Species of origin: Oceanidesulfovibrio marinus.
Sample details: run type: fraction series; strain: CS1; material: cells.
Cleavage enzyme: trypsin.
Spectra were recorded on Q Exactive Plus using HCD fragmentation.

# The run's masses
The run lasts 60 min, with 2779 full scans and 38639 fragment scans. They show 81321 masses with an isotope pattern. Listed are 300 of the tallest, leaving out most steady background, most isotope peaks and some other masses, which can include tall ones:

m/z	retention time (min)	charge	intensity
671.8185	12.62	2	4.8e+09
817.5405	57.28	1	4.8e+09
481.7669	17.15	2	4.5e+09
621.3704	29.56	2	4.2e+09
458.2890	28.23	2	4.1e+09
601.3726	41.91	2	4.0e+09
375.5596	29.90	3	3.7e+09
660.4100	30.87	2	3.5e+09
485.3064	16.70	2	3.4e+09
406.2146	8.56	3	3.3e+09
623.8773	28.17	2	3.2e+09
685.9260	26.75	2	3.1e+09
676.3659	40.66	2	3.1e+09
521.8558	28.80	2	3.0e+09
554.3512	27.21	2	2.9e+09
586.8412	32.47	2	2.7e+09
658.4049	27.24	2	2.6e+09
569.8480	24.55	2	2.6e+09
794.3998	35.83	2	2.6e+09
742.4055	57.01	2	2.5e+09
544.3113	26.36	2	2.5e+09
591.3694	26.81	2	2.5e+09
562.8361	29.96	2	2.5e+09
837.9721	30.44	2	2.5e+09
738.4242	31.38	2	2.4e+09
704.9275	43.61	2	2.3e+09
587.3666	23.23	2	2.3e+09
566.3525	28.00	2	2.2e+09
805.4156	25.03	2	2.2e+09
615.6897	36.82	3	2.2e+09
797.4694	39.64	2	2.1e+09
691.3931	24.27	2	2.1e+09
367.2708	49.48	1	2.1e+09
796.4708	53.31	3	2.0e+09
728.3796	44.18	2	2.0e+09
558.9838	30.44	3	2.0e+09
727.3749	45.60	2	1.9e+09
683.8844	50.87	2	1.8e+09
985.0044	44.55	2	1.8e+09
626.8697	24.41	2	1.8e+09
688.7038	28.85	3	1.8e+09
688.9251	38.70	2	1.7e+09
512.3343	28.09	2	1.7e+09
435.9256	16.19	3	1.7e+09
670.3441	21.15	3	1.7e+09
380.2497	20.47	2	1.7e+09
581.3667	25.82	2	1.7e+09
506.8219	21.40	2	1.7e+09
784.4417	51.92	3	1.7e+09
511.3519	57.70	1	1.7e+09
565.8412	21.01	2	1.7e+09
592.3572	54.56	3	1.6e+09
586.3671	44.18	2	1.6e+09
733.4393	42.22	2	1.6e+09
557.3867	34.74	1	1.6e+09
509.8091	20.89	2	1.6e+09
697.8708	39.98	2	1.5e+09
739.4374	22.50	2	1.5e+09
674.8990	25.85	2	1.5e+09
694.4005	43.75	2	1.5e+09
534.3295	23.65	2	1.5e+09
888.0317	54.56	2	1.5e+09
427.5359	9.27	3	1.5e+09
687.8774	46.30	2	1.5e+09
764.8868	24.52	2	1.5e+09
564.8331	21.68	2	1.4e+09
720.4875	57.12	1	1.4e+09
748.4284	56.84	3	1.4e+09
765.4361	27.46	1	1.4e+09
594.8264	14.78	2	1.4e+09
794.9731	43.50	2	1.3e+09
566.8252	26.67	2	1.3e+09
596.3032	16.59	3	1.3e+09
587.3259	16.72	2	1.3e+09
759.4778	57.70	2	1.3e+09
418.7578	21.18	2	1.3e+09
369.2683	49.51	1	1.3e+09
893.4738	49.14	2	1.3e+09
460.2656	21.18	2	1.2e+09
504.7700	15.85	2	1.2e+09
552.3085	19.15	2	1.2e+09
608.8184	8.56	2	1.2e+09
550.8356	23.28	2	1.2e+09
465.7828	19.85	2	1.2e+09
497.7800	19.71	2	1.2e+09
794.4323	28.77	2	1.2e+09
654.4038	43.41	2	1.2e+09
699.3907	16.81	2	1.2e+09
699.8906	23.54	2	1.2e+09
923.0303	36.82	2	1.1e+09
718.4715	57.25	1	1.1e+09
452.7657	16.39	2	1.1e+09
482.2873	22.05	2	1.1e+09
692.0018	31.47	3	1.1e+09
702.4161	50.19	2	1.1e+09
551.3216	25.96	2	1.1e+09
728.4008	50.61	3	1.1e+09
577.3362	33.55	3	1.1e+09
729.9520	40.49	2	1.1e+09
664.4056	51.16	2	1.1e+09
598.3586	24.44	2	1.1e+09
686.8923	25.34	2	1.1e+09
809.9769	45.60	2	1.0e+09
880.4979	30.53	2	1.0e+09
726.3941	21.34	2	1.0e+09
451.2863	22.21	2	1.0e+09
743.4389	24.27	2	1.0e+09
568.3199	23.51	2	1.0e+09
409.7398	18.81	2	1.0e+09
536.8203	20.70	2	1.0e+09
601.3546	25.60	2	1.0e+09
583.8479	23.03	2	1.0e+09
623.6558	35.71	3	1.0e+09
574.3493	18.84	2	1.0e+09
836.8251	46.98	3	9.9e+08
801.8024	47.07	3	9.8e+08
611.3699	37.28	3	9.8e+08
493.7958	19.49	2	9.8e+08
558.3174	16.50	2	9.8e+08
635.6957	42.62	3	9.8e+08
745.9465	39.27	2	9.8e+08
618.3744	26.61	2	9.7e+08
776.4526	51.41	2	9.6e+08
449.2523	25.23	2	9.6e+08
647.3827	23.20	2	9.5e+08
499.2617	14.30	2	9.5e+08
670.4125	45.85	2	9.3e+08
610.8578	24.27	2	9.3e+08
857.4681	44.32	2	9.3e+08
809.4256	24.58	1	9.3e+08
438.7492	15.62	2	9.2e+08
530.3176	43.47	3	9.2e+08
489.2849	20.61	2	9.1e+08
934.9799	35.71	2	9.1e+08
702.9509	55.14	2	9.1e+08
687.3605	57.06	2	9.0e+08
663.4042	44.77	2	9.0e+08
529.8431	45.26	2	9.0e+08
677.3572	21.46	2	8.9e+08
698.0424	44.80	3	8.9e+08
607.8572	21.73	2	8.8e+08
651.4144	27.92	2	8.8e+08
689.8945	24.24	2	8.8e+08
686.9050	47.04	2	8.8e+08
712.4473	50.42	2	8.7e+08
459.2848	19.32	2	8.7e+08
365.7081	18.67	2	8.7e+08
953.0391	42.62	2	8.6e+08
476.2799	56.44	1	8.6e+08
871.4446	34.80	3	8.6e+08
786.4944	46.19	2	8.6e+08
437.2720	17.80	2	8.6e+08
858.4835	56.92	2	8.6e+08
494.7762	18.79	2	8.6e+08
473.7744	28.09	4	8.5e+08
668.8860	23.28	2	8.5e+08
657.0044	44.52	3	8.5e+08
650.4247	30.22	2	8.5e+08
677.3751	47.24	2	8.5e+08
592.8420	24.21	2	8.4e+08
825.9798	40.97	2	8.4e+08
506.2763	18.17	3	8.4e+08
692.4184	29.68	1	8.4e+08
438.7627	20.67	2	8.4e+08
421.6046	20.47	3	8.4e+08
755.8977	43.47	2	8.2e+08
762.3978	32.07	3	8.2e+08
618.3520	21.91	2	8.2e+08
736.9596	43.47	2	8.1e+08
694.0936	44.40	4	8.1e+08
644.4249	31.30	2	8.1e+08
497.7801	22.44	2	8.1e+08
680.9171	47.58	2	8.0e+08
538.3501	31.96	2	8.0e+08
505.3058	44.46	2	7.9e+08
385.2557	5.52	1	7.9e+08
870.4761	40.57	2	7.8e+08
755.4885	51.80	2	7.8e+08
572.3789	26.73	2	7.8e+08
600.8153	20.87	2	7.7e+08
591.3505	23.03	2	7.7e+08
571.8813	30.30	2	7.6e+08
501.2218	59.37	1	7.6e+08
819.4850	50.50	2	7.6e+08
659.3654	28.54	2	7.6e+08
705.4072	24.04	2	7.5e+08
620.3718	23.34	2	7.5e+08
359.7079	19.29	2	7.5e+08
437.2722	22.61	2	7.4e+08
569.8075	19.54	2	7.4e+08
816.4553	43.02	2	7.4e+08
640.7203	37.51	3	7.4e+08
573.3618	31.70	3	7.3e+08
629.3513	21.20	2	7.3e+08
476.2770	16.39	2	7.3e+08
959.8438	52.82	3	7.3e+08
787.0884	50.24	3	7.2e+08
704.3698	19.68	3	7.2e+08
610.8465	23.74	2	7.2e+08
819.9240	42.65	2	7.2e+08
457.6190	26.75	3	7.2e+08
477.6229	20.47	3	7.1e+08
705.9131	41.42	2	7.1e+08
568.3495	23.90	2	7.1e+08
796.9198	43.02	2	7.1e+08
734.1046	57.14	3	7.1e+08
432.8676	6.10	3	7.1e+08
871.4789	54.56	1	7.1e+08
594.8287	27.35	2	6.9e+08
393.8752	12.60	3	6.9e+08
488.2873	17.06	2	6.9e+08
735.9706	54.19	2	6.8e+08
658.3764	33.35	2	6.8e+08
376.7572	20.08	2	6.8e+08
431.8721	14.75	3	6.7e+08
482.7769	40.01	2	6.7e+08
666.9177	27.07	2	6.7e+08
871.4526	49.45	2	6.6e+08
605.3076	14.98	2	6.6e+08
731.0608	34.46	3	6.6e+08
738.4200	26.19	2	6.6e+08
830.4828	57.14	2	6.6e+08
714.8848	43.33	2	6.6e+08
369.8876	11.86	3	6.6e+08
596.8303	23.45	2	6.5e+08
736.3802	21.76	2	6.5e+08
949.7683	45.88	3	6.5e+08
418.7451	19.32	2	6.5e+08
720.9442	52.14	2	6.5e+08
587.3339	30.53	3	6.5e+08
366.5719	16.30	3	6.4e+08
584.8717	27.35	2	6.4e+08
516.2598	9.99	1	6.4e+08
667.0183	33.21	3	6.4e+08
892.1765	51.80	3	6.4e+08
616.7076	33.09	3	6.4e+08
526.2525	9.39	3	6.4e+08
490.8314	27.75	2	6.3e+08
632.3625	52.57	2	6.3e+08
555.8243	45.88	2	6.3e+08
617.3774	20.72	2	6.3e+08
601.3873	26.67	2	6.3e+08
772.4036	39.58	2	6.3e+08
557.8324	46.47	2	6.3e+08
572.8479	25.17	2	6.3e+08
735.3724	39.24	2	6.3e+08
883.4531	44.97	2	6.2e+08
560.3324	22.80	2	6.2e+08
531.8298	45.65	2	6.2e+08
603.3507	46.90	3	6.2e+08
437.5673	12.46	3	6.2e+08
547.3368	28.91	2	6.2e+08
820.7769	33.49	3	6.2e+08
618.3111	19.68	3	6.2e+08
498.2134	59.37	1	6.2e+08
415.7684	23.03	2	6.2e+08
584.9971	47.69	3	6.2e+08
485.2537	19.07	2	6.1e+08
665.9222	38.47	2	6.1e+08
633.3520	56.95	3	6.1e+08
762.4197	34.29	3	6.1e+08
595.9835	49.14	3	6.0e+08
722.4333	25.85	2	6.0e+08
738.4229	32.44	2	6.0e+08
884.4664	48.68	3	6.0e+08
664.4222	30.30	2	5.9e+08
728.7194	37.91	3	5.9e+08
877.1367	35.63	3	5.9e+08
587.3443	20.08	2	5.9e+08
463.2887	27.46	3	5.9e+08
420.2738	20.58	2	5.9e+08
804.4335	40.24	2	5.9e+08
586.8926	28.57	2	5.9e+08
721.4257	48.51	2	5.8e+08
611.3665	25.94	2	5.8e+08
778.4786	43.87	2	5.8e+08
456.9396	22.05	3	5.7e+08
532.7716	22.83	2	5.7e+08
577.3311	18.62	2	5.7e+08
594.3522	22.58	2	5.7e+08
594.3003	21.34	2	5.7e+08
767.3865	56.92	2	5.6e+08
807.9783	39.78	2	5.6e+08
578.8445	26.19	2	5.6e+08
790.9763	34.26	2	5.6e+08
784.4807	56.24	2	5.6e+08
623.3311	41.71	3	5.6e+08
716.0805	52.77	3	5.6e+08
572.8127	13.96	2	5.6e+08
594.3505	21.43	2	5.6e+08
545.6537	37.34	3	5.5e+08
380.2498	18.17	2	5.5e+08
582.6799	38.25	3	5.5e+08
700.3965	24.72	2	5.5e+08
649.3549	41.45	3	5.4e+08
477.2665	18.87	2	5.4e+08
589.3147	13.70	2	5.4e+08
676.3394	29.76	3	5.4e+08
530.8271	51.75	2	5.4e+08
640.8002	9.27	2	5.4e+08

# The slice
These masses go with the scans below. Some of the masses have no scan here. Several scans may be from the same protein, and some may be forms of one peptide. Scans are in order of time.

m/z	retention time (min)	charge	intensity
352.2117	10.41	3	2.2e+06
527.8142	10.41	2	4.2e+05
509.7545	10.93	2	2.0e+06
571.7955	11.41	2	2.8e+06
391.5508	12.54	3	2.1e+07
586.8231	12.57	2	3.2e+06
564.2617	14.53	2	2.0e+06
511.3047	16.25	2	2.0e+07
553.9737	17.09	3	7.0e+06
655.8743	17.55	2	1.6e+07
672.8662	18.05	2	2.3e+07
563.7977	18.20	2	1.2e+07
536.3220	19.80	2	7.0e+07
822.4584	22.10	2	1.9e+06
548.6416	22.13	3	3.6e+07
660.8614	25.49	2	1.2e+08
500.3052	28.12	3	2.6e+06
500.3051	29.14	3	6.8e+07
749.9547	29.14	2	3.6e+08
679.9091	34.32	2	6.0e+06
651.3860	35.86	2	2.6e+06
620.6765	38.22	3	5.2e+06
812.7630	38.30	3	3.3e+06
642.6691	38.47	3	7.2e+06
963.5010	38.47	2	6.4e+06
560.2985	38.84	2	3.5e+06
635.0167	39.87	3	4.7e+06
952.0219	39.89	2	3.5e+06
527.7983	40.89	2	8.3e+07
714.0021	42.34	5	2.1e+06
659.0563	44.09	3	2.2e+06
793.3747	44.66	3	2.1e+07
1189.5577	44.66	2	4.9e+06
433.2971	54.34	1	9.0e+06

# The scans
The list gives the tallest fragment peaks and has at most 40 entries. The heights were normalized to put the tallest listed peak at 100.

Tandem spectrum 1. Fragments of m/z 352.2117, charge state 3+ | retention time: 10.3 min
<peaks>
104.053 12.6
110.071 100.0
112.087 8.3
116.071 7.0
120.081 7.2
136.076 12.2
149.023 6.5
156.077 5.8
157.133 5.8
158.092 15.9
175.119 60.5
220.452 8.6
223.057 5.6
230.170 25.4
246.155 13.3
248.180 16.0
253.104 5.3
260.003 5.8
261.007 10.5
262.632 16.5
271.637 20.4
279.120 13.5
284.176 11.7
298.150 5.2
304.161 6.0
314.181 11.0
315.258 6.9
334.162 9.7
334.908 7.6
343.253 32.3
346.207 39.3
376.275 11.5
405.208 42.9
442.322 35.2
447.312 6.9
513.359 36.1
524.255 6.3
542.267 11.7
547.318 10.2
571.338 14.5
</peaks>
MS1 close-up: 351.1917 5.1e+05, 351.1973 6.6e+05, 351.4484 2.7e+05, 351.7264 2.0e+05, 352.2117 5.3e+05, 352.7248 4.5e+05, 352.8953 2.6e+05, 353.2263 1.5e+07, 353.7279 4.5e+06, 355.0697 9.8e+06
Candidate peptides:
1. [TMT6plex]-LVAHTER | very strong, 99%
From: MinD/ParA family protein (DQK91_19180, A0A6P1ZBG2)
Peaks accounted for:
175.119	y1
304.161	y2
405.208	y3
542.267	y4
271.637	y4²⁺
343.253	b1
442.322	b2
513.359	b3
158.092	y1-NH3
524.255	y4-H2O
262.632	y4-H2O²⁺
298.150	y5-H2O²⁺
315.258	a1
346.207	precursor-H2O³⁺
110.071	immonium H
112.087	immonium R-NH3
230.170	tag ion

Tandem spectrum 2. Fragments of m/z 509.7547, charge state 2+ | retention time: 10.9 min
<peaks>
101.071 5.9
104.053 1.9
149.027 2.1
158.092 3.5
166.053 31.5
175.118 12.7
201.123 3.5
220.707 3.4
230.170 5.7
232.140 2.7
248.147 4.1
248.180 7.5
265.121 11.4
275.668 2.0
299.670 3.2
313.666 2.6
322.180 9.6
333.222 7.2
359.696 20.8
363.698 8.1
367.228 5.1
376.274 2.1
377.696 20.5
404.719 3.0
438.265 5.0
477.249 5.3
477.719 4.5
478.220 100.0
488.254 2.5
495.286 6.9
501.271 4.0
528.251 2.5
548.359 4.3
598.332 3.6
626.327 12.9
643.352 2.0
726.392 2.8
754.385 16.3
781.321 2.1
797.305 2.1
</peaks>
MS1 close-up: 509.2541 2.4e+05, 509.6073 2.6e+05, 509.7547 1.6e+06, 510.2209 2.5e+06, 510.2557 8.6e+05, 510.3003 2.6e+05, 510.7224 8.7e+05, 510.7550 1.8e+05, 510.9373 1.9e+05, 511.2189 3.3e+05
Candidate peptides:
1. [TMT6plex]-HAGMQVM[Oxidation] | very strong, 99%
From: Dihydroxy-acid dehydratase (ilvD, A0A6P1ZKK4)
Peaks accounted for:
166.053	y1
265.121	y2
367.228	b1
438.265	b2
495.286	b3
626.327	b4
313.666	b4²⁺
754.385	b5
377.696	b5²⁺
201.123	y2-CH4SO
598.332	a4
726.392	a5
101.071	immonium Q
104.053	immonium M
230.170	tag ion

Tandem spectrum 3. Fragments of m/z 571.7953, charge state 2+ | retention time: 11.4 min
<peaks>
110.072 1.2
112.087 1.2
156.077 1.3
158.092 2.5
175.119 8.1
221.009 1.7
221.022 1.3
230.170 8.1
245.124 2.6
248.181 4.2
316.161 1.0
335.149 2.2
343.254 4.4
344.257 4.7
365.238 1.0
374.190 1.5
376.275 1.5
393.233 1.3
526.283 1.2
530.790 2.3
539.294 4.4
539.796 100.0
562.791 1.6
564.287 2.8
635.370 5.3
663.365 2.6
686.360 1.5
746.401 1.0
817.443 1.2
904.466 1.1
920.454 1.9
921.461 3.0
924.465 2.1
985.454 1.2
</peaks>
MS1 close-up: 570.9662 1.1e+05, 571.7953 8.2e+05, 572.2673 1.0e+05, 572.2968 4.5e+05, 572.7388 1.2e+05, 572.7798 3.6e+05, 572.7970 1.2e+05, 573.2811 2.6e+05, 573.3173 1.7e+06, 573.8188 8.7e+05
Candidate peptides:
1. [TMT6plex]-YGNVM[Oxidation]ASR | strong, 90%
From: NAD-dependent epimerase/dehydratase family protein (E8L03_01300, A0ABX6NAL7)
Peaks accounted for:
175.119	y1
393.233	b1
564.287	b3
663.365	b4
158.092	y1-NH3
245.124	y2-NH3
316.161	y3-NH3
686.360	y7-CH4SO
746.401	b5-CH4SO
817.443	b6-CH4SO
365.238	a1
635.370	a4
539.796	precursor-CH4SO²⁺
562.791	precursor-H2O²⁺
112.087	immonium R-NH3
230.170	tag ion

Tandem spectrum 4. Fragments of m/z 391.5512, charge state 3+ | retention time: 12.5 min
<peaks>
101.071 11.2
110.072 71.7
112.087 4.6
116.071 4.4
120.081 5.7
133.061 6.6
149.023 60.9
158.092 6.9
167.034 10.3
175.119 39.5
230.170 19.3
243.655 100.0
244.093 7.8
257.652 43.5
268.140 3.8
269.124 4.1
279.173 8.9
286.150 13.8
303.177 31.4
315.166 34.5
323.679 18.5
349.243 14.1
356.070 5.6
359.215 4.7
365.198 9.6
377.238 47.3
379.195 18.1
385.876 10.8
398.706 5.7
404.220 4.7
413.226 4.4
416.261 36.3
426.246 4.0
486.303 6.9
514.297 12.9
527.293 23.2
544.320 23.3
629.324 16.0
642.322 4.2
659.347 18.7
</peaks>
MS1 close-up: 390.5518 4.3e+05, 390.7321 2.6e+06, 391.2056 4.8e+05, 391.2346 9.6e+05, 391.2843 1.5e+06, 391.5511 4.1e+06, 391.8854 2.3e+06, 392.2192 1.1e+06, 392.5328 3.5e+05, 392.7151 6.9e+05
Candidate peptides:
1. [TMT6plex]-FHDQIQR | very strong, 99%
From: NAD-dependent epimerase/dehydratase family protein (E8L03_01300, A0ABX6NAL7)
Peaks accounted for:
175.119	y1
303.177	y2
416.261	y3
544.320	y4
659.347	y5
398.706	y6²⁺
377.238	b1
514.297	b2
257.652	b2²⁺
629.324	b3
315.166	b3²⁺
379.195	b4²⁺
158.092	y1-NH3
286.150	y2-NH3
527.293	y4-NH3
642.322	y5-NH3
349.243	a1
486.303	a2
385.876	precursor-NH3³⁺
244.093	int. DQ
101.071	immonium Q
110.072	immonium H
112.087	immonium R-NH3
120.081	immonium F
230.170	tag ion

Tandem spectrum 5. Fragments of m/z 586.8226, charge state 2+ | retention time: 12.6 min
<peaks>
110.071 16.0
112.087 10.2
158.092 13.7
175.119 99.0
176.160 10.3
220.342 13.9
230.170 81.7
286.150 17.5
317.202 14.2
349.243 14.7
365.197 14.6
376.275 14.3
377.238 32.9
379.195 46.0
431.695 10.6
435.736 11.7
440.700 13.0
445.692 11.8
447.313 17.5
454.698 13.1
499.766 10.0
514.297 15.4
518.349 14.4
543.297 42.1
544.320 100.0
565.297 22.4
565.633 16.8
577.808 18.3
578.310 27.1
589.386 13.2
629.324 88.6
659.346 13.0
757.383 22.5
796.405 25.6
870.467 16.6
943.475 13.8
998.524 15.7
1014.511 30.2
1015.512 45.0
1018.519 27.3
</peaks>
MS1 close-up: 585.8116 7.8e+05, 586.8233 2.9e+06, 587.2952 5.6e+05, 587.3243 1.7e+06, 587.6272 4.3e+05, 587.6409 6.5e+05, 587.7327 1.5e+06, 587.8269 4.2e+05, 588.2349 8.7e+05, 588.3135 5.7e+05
Same neutral mass as scan 4, at another charge and at about the same time. Recurring here: scan 4's b1, b2, b3, b4²⁺, y1, y4 and y5.
Candidate peptides:
1. [TMT6plex]-FHDQIQR | very strong, 99%
From: NAD-dependent epimerase/dehydratase family protein (E8L03_01300, A0ABX6NAL7)
Peaks accounted for:
175.119	y1
544.320	y4
659.346	y5
796.405	y6
377.238	b1
514.297	b2
629.324	b3
757.383	b4
379.195	b4²⁺
870.467	b5
435.736	b5²⁺
998.524	b6
499.766	b6²⁺
158.092	y1-NH3
286.150	y2-NH3
349.243	a1
578.310	precursor-NH3²⁺
110.071	immonium H
112.087	immonium R-NH3
230.170	tag ion

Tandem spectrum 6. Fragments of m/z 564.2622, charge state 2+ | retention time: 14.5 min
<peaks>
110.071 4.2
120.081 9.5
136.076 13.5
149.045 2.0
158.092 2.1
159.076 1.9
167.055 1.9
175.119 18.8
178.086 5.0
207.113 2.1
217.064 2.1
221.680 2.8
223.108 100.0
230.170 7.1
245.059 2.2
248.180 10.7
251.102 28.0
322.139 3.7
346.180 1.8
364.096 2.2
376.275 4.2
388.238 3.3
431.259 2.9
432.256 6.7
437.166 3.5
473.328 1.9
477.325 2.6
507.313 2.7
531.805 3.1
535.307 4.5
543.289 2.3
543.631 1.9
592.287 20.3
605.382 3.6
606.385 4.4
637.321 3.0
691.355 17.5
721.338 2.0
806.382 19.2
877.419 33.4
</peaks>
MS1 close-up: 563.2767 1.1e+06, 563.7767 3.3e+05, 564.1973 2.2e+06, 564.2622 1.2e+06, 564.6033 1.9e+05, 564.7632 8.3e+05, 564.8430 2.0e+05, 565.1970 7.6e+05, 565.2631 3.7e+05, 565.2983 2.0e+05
Candidate peptides:
1. SYADVC[Carbamidomethyl]SAVR | very strong, 99%
From: NAD-dependent epimerase/dehydratase family protein (E8L03_01300, A0ABX6NAL7)
Peaks accounted for:
175.119	y1
432.256	y4
592.287	y5
691.355	y6
346.180	y6²⁺
806.382	y7
877.419	y8
251.102	b2
322.139	b3
437.166	b4
158.092	y1-NH3
223.108	a2
159.076	int. SA
136.076	immonium Y

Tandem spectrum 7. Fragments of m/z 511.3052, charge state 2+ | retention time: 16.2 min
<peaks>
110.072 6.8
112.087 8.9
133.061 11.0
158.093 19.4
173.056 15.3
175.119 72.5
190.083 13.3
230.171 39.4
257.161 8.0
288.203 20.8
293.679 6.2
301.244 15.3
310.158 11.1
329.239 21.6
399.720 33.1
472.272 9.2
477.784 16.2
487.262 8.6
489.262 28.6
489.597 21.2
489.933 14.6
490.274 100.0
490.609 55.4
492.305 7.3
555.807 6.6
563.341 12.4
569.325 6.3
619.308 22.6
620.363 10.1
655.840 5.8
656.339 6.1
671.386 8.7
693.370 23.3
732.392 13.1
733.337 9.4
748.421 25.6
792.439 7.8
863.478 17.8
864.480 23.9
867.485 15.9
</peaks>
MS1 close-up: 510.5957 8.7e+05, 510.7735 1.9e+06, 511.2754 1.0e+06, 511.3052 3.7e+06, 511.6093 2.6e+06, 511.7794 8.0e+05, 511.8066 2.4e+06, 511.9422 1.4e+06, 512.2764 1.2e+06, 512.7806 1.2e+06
Candidate peptides:
1. [TMT6plex]-VYAGQVR | very strong, 99%
From: Methyltransferase (DQK91_09830, A0A6P1ZHY2)
Peaks accounted for:
175.119	y1
693.370	y6
329.239	b1
492.305	b2
563.341	b3
620.363	b4
748.421	b5
158.093	y1-NH3
257.161	y2-NH3
301.244	a1
112.087	immonium R-NH3
230.171	tag ion

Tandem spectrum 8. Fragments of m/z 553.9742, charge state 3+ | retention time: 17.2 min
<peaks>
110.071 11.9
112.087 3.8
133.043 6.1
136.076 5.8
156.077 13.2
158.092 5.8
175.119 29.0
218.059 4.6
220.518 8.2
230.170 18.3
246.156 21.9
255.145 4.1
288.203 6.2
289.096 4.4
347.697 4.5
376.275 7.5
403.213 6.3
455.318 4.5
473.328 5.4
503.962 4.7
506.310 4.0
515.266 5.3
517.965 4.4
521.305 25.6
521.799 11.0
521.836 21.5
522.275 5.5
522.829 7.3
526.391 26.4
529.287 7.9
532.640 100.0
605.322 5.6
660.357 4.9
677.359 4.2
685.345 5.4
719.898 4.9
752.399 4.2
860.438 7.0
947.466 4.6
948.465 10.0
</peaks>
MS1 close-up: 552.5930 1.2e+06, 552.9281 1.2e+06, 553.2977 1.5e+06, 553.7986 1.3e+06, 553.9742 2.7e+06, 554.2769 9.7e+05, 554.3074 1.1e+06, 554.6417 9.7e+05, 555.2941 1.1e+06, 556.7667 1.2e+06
Candidate peptides:
1. [TMT6plex]-GGPVTITRPEM[Oxidation]TR | weak, 60%
From: NAD-dependent epimerase/dehydratase family protein (E8L03_01300, A0ABX6NAL7), if the peptide is right
Peaks accounted for:
175.119	y1
506.310	b8²⁺
158.092	y1-NH3
532.640	precursor-CH4SO³⁺
112.087	immonium R-NH3
230.170	tag ion

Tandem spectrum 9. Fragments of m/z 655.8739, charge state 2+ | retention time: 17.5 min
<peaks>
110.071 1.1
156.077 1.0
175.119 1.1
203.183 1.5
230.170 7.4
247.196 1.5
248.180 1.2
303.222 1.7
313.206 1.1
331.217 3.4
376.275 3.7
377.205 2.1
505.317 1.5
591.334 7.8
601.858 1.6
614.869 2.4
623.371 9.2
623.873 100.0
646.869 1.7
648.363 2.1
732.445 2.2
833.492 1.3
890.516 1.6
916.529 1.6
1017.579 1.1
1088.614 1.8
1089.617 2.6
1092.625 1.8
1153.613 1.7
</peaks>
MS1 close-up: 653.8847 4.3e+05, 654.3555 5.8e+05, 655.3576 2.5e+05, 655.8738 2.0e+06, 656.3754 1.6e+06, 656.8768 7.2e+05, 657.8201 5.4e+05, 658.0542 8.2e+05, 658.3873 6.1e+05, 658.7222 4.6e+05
Candidate peptides:
1. [TMT6plex]-TM[Oxidation]LTNEK[TMT6plex] | weak, 40%
2. [TMT6plex]-TM[Oxidation]TGGIEK[TMT6plex] | weak, 40%
Another sequence also explains some of the peaks.
Peaks accounted for (best match):
376.275	y1
505.317	y2
833.492	y5
331.217	b1
591.334	b3
916.529	y6-CH4SO
303.222	a1
623.873	precursor-CH4SO²⁺
646.869	precursor-H2O²⁺
230.170	tag ion

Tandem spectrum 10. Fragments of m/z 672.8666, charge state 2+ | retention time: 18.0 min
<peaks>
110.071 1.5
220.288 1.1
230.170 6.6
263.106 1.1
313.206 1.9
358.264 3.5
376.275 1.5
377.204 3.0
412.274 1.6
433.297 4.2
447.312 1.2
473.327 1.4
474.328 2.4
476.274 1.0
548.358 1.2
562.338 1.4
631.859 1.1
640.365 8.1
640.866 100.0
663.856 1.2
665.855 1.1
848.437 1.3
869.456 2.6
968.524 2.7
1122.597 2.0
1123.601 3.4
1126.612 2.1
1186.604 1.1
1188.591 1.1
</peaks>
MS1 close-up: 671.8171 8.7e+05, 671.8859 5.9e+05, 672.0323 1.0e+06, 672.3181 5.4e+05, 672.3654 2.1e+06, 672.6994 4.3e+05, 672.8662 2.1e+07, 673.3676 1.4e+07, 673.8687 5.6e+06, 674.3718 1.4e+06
Candidate peptides:
1. [TMT6plex]-M[Oxidation]VGSYEGK[TMT6plex] | strong, 85%
From: Dihydroxy-acid dehydratase (ilvD, A0A6P1ZKK4)
Peaks accounted for:
376.275	y1
433.297	y2
562.338	y3
869.456	y6
968.524	y7
377.204	b1
476.274	b2
358.264	y1-H2O
412.274	b2-CH4SO
848.437	b6-CH4SO
640.866	precursor-CH4SO²⁺
663.856	precursor-H2O²⁺
230.170	tag ion

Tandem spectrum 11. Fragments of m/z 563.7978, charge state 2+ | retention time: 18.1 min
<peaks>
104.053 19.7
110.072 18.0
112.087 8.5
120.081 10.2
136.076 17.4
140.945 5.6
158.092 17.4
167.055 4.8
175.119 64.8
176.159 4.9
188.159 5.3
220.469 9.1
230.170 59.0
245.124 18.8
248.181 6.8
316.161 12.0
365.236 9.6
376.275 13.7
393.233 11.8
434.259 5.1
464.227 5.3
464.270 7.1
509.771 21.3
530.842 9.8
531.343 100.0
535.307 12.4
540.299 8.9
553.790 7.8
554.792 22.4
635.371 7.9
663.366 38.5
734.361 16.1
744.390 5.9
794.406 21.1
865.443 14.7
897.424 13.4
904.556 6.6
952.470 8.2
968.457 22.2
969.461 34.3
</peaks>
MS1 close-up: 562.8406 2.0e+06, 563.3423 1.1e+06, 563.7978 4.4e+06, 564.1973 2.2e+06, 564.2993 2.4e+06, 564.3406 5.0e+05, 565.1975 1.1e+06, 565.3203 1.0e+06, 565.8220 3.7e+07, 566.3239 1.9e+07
Against scan 3, the neutral mass is about 15.99 Da lighter. Shared peaks include scan 3's b1, b4 and y1.
Candidate peptides:
1. [TMT6plex]-YGNVMASR | very strong, 98%
From: NAD-dependent epimerase/dehydratase family protein (E8L03_01300, A0ABX6NAL7)
Peaks accounted for:
175.119	y1
464.227	y4
734.361	y7
393.233	b1
663.366	b4
794.406	b5
865.443	b6
952.470	b7
158.092	y1-NH3
245.124	y2-NH3
316.161	y3-NH3
365.236	a1
635.371	a4
554.792	precursor-H2O²⁺
104.053	immonium M
112.087	immonium R-NH3
136.076	immonium Y
230.170	tag ion

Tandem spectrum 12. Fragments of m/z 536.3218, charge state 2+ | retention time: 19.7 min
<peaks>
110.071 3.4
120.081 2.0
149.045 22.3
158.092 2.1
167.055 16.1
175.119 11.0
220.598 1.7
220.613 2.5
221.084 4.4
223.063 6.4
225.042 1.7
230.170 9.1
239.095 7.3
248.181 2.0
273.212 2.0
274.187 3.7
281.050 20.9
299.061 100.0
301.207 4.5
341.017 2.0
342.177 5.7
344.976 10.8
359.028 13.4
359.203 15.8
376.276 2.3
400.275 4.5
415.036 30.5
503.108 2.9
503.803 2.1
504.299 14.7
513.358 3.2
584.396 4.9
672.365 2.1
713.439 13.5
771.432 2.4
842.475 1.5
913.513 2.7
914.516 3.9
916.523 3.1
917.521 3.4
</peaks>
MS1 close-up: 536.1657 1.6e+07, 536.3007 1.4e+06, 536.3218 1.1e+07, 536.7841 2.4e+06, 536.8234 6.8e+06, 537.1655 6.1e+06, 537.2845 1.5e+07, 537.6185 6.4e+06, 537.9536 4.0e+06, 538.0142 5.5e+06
Candidate peptides:
1. [TMT6plex]-AVLAEPSR | very strong, 99%
From: Methyltransferase (DQK91_09830, A0A6P1ZHY2)
Peaks accounted for:
175.119	y1
359.203	y3
672.365	y6
771.432	y7
301.207	b1
400.275	b2
513.358	b3
584.396	b4
713.439	b5
158.092	y1-NH3
342.177	y3-NH3
273.212	a1
230.170	tag ion

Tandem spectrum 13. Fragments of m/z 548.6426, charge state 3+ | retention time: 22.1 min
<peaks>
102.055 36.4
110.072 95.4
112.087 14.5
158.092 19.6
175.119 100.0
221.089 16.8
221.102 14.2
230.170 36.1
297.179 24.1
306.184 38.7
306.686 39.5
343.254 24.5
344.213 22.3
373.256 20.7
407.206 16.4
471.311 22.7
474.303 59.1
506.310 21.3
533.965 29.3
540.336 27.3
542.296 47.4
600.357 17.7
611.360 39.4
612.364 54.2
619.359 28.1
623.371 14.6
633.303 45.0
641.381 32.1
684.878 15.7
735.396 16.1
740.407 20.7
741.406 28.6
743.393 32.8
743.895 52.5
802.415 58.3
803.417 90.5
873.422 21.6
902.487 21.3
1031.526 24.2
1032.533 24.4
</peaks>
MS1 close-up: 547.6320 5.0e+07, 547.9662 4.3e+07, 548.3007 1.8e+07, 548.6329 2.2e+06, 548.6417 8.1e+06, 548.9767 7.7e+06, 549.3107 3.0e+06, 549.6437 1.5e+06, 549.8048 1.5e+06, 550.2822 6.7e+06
Candidate peptides:
1. [TMT6plex]-GGPVTITRPEMTR | very strong, 99%
From: NAD-dependent epimerase/dehydratase family protein (E8L03_01300, A0ABX6NAL7)
Peaks accounted for:
175.119	y1
407.206	y3
633.303	y5
344.213	b2
540.336	b4
641.381	b5
506.310	b8²⁺
619.359	b10²⁺
684.878	b11²⁺
735.396	b12²⁺
158.092	y1-NH3
873.422	y7-NH3
623.371	b5-H2O
102.055	immonium E
112.087	immonium R-NH3
230.170	tag ion

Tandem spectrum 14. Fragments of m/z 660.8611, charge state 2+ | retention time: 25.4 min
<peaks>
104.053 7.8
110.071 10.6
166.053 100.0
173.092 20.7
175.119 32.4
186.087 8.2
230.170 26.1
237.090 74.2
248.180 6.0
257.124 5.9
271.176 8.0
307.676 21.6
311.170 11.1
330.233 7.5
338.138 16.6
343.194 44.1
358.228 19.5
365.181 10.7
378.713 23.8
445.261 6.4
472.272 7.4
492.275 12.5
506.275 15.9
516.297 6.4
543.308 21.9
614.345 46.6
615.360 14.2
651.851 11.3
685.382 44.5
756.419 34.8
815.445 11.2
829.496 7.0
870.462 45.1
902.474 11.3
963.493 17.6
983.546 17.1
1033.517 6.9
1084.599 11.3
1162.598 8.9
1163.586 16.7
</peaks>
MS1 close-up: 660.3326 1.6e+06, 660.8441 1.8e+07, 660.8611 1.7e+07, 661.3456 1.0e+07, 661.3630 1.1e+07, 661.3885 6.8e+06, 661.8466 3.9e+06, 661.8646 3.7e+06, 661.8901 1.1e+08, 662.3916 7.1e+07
Candidate peptides:
1. [TMT6plex]-QSAVAESMLR | very strong, 99%
From: Dihydroxy-acid dehydratase (ilvD, A0A6P1ZKK4)
Peaks accounted for:
175.119	y1
506.275	y4
963.493	y9
358.228	b1
445.261	b2
516.297	b3
615.360	b4
815.445	b6
902.474	b7
1033.517	b8
271.176	y2-NH3
330.233	a1
651.851	precursor-H2O²⁺
104.053	immonium M
230.170	tag ion

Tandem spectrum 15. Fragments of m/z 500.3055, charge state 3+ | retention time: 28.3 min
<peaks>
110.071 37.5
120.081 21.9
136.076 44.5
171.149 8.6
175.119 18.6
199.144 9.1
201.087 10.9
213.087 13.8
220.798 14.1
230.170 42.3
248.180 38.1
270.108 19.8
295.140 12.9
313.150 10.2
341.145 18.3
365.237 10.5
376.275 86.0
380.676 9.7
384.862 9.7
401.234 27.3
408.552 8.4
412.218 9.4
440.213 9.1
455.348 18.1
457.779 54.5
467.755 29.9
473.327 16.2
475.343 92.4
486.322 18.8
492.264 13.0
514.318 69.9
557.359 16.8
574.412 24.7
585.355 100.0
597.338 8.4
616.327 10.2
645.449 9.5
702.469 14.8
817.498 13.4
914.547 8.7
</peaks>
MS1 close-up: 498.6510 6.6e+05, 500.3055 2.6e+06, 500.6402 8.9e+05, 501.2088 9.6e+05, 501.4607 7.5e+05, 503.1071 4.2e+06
Candidate peptides:
1. [TMT6plex]-GNLAPDGAVVK[TMT6plex] | very strong, 99%
From: Dihydroxy-acid dehydratase (ilvD, A0A6P1ZKK4)
Peaks accounted for:
376.275	y1
475.343	y2
574.412	y3
645.449	y4
702.469	y5
817.498	y6
914.547	y7
457.779	y7²⁺
401.234	b2
514.318	b3
585.355	b4
486.322	a3
557.359	a4
171.149	int. VV-CO
199.144	int. VV
213.087	int. PD
270.108	int. PDG
341.145	int. APDG
440.213	int. PDGAV
230.170	tag ion

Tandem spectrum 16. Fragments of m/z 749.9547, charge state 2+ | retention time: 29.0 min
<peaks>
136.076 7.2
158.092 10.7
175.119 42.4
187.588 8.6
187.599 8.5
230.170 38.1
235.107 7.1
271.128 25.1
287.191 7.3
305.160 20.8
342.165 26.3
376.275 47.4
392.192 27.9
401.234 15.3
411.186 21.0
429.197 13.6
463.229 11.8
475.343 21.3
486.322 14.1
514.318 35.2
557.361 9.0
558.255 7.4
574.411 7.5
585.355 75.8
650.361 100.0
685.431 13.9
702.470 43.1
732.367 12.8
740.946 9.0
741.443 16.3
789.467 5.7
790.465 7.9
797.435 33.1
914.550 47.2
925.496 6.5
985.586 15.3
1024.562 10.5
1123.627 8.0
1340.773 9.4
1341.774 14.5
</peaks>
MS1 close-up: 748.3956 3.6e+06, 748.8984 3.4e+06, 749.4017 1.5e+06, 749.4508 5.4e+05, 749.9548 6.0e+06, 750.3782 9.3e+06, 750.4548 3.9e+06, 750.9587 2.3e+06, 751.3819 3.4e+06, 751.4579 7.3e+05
The same neutral mass as scan 15, at another charge. The peaks in common include that scan's b2, b3, b4, y1, y2, y3, y5 and y7.
Candidate peptides:
1. [TMT6plex]-GNLAPDGAVVK[TMT6plex] | very strong, 99%
From: Dihydroxy-acid dehydratase (ilvD, A0A6P1ZKK4)
Peaks accounted for:
376.275	y1
475.343	y2
574.411	y3
702.470	y5
914.550	y7
985.586	y8
287.191	b1
401.234	b2
514.318	b3
585.355	b4
797.435	b6
925.496	b8
1024.562	b9
1123.627	b10
486.322	a3
557.361	a4
740.946	precursor-H2O²⁺
741.443	precursor-NH3²⁺
230.170	tag ion

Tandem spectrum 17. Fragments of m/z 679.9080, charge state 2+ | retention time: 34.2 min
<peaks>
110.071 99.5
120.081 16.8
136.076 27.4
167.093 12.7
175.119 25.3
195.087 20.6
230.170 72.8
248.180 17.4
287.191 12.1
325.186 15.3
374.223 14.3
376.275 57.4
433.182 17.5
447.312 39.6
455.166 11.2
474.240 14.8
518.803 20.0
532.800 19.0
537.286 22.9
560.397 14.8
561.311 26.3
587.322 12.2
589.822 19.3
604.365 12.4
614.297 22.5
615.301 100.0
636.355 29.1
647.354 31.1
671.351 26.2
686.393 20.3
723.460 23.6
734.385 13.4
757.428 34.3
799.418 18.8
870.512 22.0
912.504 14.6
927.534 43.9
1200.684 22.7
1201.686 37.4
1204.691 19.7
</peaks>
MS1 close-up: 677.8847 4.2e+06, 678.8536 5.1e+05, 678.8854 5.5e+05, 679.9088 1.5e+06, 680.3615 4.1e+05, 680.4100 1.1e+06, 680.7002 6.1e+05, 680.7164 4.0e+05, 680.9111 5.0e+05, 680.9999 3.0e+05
Candidate peptides:
1. [TMT6plex]-GSYVYLAK[TMT6plex] | very strong, 99%
From: TRAP transporter small permease (DQK91_02270, A0A6P1ZQL6)
Peaks accounted for:
376.275	y1
447.312	y2
560.397	y3
723.460	y4
287.191	b1
374.223	b2
537.286	b3
636.355	b4
799.418	b5
912.504	b6
136.076	immonium Y
230.170	tag ion

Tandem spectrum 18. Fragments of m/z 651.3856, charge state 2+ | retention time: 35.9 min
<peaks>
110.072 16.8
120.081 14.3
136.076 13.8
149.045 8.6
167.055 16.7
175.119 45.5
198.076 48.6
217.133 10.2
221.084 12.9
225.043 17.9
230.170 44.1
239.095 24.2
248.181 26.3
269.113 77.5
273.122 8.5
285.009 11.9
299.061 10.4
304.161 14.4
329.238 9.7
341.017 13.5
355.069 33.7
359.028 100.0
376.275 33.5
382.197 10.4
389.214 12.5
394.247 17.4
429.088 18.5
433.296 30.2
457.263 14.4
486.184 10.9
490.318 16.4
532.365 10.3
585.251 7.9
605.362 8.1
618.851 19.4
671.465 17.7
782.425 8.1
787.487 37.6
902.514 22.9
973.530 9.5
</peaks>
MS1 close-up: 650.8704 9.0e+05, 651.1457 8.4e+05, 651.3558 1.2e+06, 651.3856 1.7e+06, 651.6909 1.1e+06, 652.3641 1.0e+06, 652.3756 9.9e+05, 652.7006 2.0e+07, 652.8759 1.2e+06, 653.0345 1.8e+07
Candidate peptides:
1. [TMT6plex]-VALIVGSEER | strong, 90%
From: AI-2E family transporter (E8L03_11770, A0ABX6NG24)
Peaks accounted for:
175.119	y1
304.161	y2
973.530	y9
329.238	b1
230.170	tag ion

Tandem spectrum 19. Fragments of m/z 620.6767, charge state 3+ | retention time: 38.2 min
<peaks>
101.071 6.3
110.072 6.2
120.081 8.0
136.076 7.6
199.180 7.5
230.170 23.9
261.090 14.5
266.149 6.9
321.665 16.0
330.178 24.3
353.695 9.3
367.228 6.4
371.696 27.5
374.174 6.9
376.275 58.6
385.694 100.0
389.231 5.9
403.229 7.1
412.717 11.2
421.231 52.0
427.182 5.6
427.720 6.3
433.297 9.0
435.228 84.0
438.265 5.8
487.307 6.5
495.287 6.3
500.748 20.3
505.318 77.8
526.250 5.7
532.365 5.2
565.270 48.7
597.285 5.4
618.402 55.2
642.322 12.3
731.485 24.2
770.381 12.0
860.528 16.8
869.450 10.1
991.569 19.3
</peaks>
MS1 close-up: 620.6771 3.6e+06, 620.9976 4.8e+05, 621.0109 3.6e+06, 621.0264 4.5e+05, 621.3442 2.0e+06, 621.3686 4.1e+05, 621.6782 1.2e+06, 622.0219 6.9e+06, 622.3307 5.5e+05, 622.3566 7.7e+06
Compared with scan 2, the neutral mass is about 841.51 Da heavier. Recurring here: scan 2's b1, b2 and b3.
Candidate peptides:
1. [TMT6plex]-HAGM[Oxidation]QVMELLEK[TMT6plex] | very strong, 99%
From: Dihydroxy-acid dehydratase (ilvD, A0A6P1ZKK4)
Peaks accounted for:
376.275	y1
505.318	y2
618.402	y3
731.485	y4
860.528	y5
991.569	y6
367.228	b1
438.265	b2
495.287	b3
642.322	b4
321.665	b4²⁺
770.381	b5
385.694	b5²⁺
869.450	b6
435.228	b6²⁺
500.748	b7²⁺
565.270	b8²⁺
487.307	y2-H2O
261.090	int. ME
374.174	int. MEL
101.071	immonium Q
110.072	immonium H
230.170	tag ion

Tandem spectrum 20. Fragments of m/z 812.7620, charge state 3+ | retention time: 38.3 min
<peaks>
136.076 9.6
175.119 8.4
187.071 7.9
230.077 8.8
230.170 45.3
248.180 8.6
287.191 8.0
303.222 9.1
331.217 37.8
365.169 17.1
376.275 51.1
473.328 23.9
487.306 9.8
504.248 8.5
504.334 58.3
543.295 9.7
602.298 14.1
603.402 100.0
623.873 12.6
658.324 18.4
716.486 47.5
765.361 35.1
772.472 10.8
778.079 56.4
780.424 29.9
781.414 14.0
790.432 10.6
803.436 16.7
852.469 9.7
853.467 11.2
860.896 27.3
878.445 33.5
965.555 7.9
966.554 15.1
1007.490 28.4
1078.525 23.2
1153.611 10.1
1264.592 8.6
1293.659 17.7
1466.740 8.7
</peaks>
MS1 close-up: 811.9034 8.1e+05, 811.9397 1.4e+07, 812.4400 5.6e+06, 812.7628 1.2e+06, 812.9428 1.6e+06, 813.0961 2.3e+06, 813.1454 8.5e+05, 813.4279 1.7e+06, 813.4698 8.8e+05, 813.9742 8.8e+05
Candidate peptides:
1. [TMT6plex]-EDGAYIEAGENDNLIVQK[TMT6plex] | very strong, 99%
From: Phosphate ABC transporter substrate-binding protein (DQK91_08895, A0A6P1ZLP6)
Peaks accounted for:
376.275	y1
504.334	y2
603.402	y3
716.486	y4
602.298	b4
765.361	b5
878.445	b6
1007.490	b7
1078.525	b8
1264.592	b10
487.306	y2-NH3
331.217	a1
187.071	int. GE
230.077	int. ND
136.076	immonium Y
230.170	tag ion

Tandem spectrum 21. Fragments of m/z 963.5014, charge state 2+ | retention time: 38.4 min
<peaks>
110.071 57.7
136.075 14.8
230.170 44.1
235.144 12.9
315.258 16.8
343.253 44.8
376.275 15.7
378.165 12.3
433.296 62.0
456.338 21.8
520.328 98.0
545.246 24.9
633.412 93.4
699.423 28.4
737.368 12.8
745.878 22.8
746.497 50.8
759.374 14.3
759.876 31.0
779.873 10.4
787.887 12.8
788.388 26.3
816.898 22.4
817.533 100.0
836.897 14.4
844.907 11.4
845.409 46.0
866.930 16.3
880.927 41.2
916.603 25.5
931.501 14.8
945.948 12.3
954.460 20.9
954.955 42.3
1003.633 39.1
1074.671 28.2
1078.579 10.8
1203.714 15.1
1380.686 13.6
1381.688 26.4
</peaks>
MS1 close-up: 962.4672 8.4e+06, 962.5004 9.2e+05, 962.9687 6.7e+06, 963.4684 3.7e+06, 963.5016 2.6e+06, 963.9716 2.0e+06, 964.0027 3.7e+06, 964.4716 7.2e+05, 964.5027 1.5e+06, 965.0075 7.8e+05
Candidate peptides:
1. VYDSEEEASVAILSGK[TMT6plex] | very strong, 99%
From: Dihydroxy-acid dehydratase (ilvD, A0A6P1ZKK4)
Peaks accounted for:
376.275	y1
433.296	y2
520.328	y3
633.412	y4
746.497	y5
817.533	y6
916.603	y7
1003.633	y8
1074.671	y9
1203.714	y10
378.165	b3
235.144	a2
136.075	immonium Y
230.170	tag ion

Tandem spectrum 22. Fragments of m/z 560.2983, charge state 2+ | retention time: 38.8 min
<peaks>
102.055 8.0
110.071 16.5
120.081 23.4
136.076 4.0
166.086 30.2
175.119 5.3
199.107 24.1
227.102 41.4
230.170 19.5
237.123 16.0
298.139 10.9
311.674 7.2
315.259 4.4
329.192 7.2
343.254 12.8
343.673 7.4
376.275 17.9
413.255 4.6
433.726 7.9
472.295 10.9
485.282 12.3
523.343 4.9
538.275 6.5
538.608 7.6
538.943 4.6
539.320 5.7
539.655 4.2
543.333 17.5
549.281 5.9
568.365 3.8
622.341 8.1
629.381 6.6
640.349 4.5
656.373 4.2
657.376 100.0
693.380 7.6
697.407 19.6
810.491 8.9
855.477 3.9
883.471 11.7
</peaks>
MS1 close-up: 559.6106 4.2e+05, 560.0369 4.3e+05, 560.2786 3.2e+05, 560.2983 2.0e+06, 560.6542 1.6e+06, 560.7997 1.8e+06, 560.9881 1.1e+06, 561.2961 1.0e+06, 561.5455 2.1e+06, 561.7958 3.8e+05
Candidate peptides:
1. [TMT6plex]-LEANPEAF | very strong, 99%
From: Phosphate ABC transporter substrate-binding protein (DQK91_08895, A0A6P1ZLP6)
Peaks accounted for:
166.086	y1
237.123	y2
343.254	b1
472.295	b2
543.333	b3
657.376	b4
883.471	b6
640.349	b4-NH3
315.259	a1
629.381	a4
855.477	a6
199.107	int. PE-CO
227.102	int. PE
298.139	int. PEA
102.055	immonium E
120.081	immonium F
230.170	tag ion

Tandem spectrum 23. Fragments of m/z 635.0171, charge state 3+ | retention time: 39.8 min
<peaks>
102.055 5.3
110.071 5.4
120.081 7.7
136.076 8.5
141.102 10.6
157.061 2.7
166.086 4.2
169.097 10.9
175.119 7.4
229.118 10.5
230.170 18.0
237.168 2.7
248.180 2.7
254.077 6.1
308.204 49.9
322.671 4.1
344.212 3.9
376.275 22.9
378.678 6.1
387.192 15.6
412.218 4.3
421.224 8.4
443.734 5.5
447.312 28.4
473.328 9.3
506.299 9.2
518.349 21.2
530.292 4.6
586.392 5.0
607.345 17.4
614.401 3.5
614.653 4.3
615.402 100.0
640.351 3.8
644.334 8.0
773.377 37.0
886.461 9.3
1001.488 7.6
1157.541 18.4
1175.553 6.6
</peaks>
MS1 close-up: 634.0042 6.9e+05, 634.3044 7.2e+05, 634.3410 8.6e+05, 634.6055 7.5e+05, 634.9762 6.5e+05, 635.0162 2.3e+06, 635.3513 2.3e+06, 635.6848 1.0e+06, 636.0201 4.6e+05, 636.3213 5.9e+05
Candidate peptides:
1. [TMT6plex]-NWNEIDSSLPAAK[TMT6plex] | very strong, 99%
From: Phosphate ABC transporter substrate-binding protein (DQK91_08895, A0A6P1ZLP6)
Peaks accounted for:
376.275	y1
447.312	y2
518.349	y3
615.402	y4
308.204	y4²⁺
344.212	b1
530.292	b2
644.334	b3
773.377	b4
886.461	b5
1001.488	b6
1175.553	b8
1157.541	b8-H2O
141.102	int. PA-CO
169.097	int. PA
229.118	int. ID
102.055	immonium E
230.170	tag ion

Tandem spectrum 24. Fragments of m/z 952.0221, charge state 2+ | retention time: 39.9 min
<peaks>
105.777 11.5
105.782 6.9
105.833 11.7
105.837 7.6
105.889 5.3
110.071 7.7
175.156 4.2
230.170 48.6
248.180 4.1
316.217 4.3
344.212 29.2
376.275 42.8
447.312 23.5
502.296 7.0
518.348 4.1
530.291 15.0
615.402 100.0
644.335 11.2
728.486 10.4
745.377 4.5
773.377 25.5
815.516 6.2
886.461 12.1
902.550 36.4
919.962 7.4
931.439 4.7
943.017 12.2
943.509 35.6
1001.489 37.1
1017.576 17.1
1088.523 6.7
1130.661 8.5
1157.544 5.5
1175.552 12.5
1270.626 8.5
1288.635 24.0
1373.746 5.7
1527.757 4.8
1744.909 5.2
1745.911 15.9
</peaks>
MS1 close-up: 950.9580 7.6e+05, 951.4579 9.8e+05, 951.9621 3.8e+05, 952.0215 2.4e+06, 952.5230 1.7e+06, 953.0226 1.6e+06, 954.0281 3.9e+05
Same neutral mass as scan 23, at another charge and at about the same time. Shared peaks include that scan's b4, b5, b6, b8, y1, y2, y3 and y4.
Candidate peptides:
1. [TMT6plex]-NWNEIDSSLPAAK[TMT6plex] | very strong, 99%
From: Phosphate ABC transporter substrate-binding protein (DQK91_08895, A0A6P1ZLP6)
Peaks accounted for:
376.275	y1
447.312	y2
518.348	y3
615.402	y4
728.486	y5
815.516	y6
902.550	y7
1017.576	y8
1130.661	y9
1373.746	y11
344.212	b1
530.291	b2
644.335	b3
773.377	b4
886.461	b5
1001.489	b6
1088.523	b7
1175.552	b8
1288.635	b9
1527.757	b12
1157.544	b8-H2O
1270.626	b9-H2O
316.217	a1
502.296	a2
745.377	a4
943.017	precursor-H2O²⁺
943.509	precursor-NH3²⁺
230.170	tag ion

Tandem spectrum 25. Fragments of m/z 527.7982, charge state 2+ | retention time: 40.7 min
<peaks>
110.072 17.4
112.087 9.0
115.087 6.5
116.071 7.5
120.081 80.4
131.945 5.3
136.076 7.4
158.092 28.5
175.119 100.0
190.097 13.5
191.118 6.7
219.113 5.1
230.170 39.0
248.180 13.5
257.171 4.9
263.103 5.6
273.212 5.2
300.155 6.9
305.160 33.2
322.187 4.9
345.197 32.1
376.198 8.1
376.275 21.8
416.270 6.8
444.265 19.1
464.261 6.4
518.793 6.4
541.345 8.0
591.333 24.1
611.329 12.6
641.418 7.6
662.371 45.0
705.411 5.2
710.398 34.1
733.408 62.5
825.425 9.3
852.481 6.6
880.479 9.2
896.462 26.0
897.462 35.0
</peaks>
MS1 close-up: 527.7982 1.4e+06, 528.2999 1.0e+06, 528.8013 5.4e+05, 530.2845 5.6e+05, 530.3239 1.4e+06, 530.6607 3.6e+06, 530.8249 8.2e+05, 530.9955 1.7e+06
Candidate peptides:
1. [TMT6plex]-DVFAAFR | very strong, 99%
From: Methyltransferase (DQK91_09830, A0A6P1ZHY2)
Peaks accounted for:
175.119	y1
322.187	y2
464.261	y4
611.329	y5
710.398	y6
345.197	b1
444.265	b2
591.333	b3
662.371	b4
733.408	b5
880.479	b6
158.092	y1-NH3
305.160	y2-NH3
376.198	y3-NH3
416.270	a2
705.411	a5
852.481	a6
518.793	precursor-H2O²⁺
191.118	int. FA-CO
219.113	int. FA
112.087	immonium R-NH3
120.081	immonium F
230.170	tag ion

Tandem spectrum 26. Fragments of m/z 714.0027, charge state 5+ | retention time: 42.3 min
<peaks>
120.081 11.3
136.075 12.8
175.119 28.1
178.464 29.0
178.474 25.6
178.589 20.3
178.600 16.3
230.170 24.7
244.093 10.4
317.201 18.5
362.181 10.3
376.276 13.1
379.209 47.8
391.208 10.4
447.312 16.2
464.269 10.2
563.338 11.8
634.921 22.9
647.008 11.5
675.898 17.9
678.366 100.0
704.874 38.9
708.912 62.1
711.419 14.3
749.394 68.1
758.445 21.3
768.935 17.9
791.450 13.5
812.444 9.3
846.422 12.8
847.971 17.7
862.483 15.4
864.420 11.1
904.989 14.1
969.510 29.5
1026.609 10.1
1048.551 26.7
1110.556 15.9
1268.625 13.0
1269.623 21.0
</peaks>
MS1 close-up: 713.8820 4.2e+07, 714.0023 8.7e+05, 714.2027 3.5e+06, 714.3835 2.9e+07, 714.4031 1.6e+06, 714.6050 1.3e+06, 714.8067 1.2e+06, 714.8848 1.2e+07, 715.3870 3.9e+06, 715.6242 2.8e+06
Candidate peptides:
1. [TMT6plex]-EELNRPLIGVAN[Deamidated]SANEIVPGHVHLDTIAK[TMT6plex] | strong, 90%
From: Dihydroxy-acid dehydratase (ilvD, A0A6P1ZKK4)
Peaks accounted for:
376.276	y1
447.312	y2
1026.609	y7
563.338	y8²⁺
708.912	y11²⁺
758.445	y12²⁺
675.898	b10²⁺
711.419	b11²⁺
768.935	b12²⁺
812.444	b13²⁺
847.971	b14²⁺
904.989	b15²⁺
969.510	b16²⁺
391.208	int. VPGH
230.170	tag ion

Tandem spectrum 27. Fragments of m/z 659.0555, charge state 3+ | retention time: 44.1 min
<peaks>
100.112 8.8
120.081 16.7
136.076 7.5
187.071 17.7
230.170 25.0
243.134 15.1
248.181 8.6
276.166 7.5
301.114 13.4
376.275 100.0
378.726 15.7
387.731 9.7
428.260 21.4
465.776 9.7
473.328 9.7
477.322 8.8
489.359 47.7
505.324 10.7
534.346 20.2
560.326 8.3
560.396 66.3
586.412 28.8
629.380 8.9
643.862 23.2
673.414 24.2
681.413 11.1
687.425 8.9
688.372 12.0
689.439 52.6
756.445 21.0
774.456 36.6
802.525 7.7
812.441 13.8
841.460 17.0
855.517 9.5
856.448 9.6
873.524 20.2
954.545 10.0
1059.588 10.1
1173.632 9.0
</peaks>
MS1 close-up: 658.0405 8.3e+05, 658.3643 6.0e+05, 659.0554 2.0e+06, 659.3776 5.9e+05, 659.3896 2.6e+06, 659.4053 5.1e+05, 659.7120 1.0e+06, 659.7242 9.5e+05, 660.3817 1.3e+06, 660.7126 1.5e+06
Candidate peptides:
1. [TMT6plex]-TATGLTVGENLEALK[TMT6plex] | very strong, 99%
From: Dihydroxy-acid dehydratase (ilvD, A0A6P1ZKK4)
Peaks accounted for:
376.275	y1
489.359	y2
560.396	y3
689.439	y4
802.525	y5
560.326	b4
673.414	b5
774.456	b6
873.524	b7
1059.588	b9
1173.632	b10
756.445	b6-H2O
855.517	b7-H2O
187.071	int. GE
243.134	int. LE
301.114	int. GEN
230.170	tag ion

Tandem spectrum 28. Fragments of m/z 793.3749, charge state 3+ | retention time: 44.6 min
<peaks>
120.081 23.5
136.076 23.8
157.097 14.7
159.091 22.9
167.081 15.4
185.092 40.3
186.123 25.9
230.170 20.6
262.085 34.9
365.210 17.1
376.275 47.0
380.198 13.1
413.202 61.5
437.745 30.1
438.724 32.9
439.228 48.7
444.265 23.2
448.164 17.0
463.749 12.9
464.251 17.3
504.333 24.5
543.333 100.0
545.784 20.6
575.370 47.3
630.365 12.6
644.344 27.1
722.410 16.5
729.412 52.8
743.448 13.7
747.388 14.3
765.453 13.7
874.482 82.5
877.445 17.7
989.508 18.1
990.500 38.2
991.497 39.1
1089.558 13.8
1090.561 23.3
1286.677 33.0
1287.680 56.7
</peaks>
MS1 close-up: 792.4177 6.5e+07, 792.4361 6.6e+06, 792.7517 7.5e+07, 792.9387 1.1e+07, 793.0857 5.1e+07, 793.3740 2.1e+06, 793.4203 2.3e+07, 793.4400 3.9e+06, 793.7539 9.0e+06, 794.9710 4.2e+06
Candidate peptides:
1. [TMT6plex]-DAITIFGDDYETSDGTC[Carbamidomethyl]IR | weak, 60%
From: UDP-glucose 4-epimerase (galE, A0ABX6NNA8), if the peptide is right
Peaks accounted for:
630.365	b4
743.448	b5
120.081	immonium F
136.076	immonium Y
230.170	tag ion
Probably co-isolated: [TMT6plex]-DVVWM[Oxidation]NVPSIDPSDAQK[TMT6plex], charge 3, m/z 792.42; its peaks: y1 376.275, b2 444.265, y2 504.333, b3 543.333, y3 575.370, b4 729.412, y6 874.482, y7 989.508, b7 1089.558, y10 1286.677

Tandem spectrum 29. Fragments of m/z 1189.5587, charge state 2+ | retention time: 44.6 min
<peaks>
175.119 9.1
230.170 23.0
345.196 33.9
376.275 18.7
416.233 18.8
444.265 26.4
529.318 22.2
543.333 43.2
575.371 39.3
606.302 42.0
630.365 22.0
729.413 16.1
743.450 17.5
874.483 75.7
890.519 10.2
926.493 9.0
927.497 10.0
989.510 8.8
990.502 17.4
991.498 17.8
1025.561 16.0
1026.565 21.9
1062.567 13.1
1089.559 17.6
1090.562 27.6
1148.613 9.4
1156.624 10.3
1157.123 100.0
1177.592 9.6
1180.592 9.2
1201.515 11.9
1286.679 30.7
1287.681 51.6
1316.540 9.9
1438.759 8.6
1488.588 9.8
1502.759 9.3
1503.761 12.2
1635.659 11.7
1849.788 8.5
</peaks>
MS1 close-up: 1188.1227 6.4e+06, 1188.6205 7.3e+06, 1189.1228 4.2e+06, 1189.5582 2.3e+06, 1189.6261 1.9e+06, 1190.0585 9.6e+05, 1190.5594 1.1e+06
Candidate peptides:
1. [TMT6plex]-DAITIFGDDYETSDGTC[Carbamidomethyl]IR | very strong, 99%
From: UDP-glucose 4-epimerase (galE, A0ABX6NNA8)
Peaks accounted for:
175.119	y1
606.302	y5
1201.515	y10
1316.540	y11
1488.588	y13
1635.659	y14
1849.788	y16
345.196	b1
416.233	b2
529.318	b3
630.365	b4
743.450	b5
890.519	b6
1062.567	b8
1177.592	b9
230.170	tag ion
Probably co-isolated: [TMT6plex]-DVVWM[Oxidation]NVPSIDPSDAQK[TMT6plex], charge 2, m/z 1188.12; its peaks: y1 376.275, b2 444.265, b3 543.333, y3 575.371, b4 729.413, y6 874.483, y7 989.510, b7 1089.559, y10 1286.679

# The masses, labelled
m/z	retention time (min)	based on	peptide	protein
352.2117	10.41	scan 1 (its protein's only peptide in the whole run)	[TMT6plex]-LVAHTER	MinD/ParA family protein (A0A6P1ZBG2) (rests on one peptide)
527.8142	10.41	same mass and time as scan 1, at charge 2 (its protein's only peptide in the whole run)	[TMT6plex]-LVAHTER	MinD/ParA family protein (A0A6P1ZBG2) (rests on one peptide)
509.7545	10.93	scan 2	[TMT6plex]-HAGMQVM[Oxidation]	ilvD
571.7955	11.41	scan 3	[TMT6plex]-YGNVM[Oxidation]ASR	NAD-dependent epimerase/dehydratase family protein (A0ABX6NAL7)
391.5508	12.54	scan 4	[TMT6plex]-FHDQIQR	NAD-dependent epimerase/dehydratase family protein (A0ABX6NAL7)
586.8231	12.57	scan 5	[TMT6plex]-FHDQIQR	NAD-dependent epimerase/dehydratase family protein (A0ABX6NAL7)
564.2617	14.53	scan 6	SYADVC[Carbamidomethyl]SAVR	NAD-dependent epimerase/dehydratase family protein (A0ABX6NAL7)
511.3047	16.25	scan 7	[TMT6plex]-VYAGQVR	Methyltransferase (A0A6P1ZHY2)
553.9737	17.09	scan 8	[TMT6plex]-GGPVTITRPEM[Oxidation]TR (uncertain)	NAD-dependent epimerase/dehydratase family protein (A0ABX6NAL7), if the peptide is right
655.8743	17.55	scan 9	[TMT6plex]-TM[Oxidation]LTNEK[TMT6plex] (only a guess)	-
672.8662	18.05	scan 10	[TMT6plex]-M[Oxidation]VGSYEGK[TMT6plex]	ilvD
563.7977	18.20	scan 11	[TMT6plex]-YGNVMASR	NAD-dependent epimerase/dehydratase family protein (A0ABX6NAL7)
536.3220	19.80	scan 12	[TMT6plex]-AVLAEPSR	Methyltransferase (A0A6P1ZHY2)
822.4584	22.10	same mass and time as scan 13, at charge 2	[TMT6plex]-GGPVTITRPEMTR	NAD-dependent epimerase/dehydratase family protein (A0ABX6NAL7)
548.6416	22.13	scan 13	[TMT6plex]-GGPVTITRPEMTR	NAD-dependent epimerase/dehydratase family protein (A0ABX6NAL7)
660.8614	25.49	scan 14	[TMT6plex]-QSAVAESMLR	ilvD
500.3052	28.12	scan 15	[TMT6plex]-GNLAPDGAVVK[TMT6plex]	ilvD
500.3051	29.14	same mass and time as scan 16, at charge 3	[TMT6plex]-GNLAPDGAVVK[TMT6plex]	ilvD
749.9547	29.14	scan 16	[TMT6plex]-GNLAPDGAVVK[TMT6plex]	ilvD
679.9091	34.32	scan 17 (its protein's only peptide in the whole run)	[TMT6plex]-GSYVYLAK[TMT6plex]	TRAP transporter small permease (A0A6P1ZQL6) (rests on one peptide)
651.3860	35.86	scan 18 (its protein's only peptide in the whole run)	[TMT6plex]-VALIVGSEER	AI-2E family transporter (A0ABX6NG24) (rests on one peptide)
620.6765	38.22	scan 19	[TMT6plex]-HAGM[Oxidation]QVMELLEK[TMT6plex]	ilvD
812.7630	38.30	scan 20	[TMT6plex]-EDGAYIEAGENDNLIVQK[TMT6plex]	Phosphate ABC transporter substrate-binding protein (A0A6P1ZLP6)
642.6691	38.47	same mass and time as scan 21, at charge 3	VYDSEEEASVAILSGK[TMT6plex]	ilvD
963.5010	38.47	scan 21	VYDSEEEASVAILSGK[TMT6plex]	ilvD
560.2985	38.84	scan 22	[TMT6plex]-LEANPEAF	Phosphate ABC transporter substrate-binding protein (A0A6P1ZLP6)
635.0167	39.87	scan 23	[TMT6plex]-NWNEIDSSLPAAK[TMT6plex]	Phosphate ABC transporter substrate-binding protein (A0A6P1ZLP6)
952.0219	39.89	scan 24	[TMT6plex]-NWNEIDSSLPAAK[TMT6plex]	Phosphate ABC transporter substrate-binding protein (A0A6P1ZLP6)
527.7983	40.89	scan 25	[TMT6plex]-DVFAAFR	Methyltransferase (A0A6P1ZHY2)
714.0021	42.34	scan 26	[TMT6plex]-EELNRPLIGVAN[Deamidated]SANEIVPGHVHLDTIAK[TMT6plex]	ilvD
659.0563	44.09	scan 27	[TMT6plex]-TATGLTVGENLEALK[TMT6plex]	ilvD
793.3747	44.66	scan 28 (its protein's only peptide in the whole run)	[TMT6plex]-DAITIFGDDYETSDGTC[Carbamidomethyl]IR (uncertain)	galE, if the peptide is right (rests on one peptide)
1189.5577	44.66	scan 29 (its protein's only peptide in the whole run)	[TMT6plex]-DAITIFGDDYETSDGTC[Carbamidomethyl]IR	galE (rests on one peptide)
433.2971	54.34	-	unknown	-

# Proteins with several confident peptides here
- Scans 2, 10, 14, 15, 16, 19, 21, 26 and 27: 8 peptides of Dihydroxy-acid dehydratase (ilvD, A0A6P1ZKK4). These scans cover residues 27-55, 146-153, 230-241, 339-353, 380-400 and 407-422 of its 559 residues.
- Scans 3, 4, 5, 6, 11 and 13: 4 peptides of NAD-dependent epimerase/dehydratase family protein (E8L03_01300, A0ABX6NAL7). These scans cover residues 81-90, 182-189 and 196-215 of its 342 residues. Scan 8 may belong here too.
- Scans 7, 12 and 25: 3 peptides of Methyltransferase (DQK91_09830, A0A6P1ZHY2). These scans cover residues 196-210 and 228-234 of its 253 residues.
- Scans 20, 22, 23 and 24: 3 peptides of Phosphate ABC transporter substrate-binding protein (DQK91_08895, A0A6P1ZLP6). These scans cover residues 157-169 and 217-242 of its 349 residues.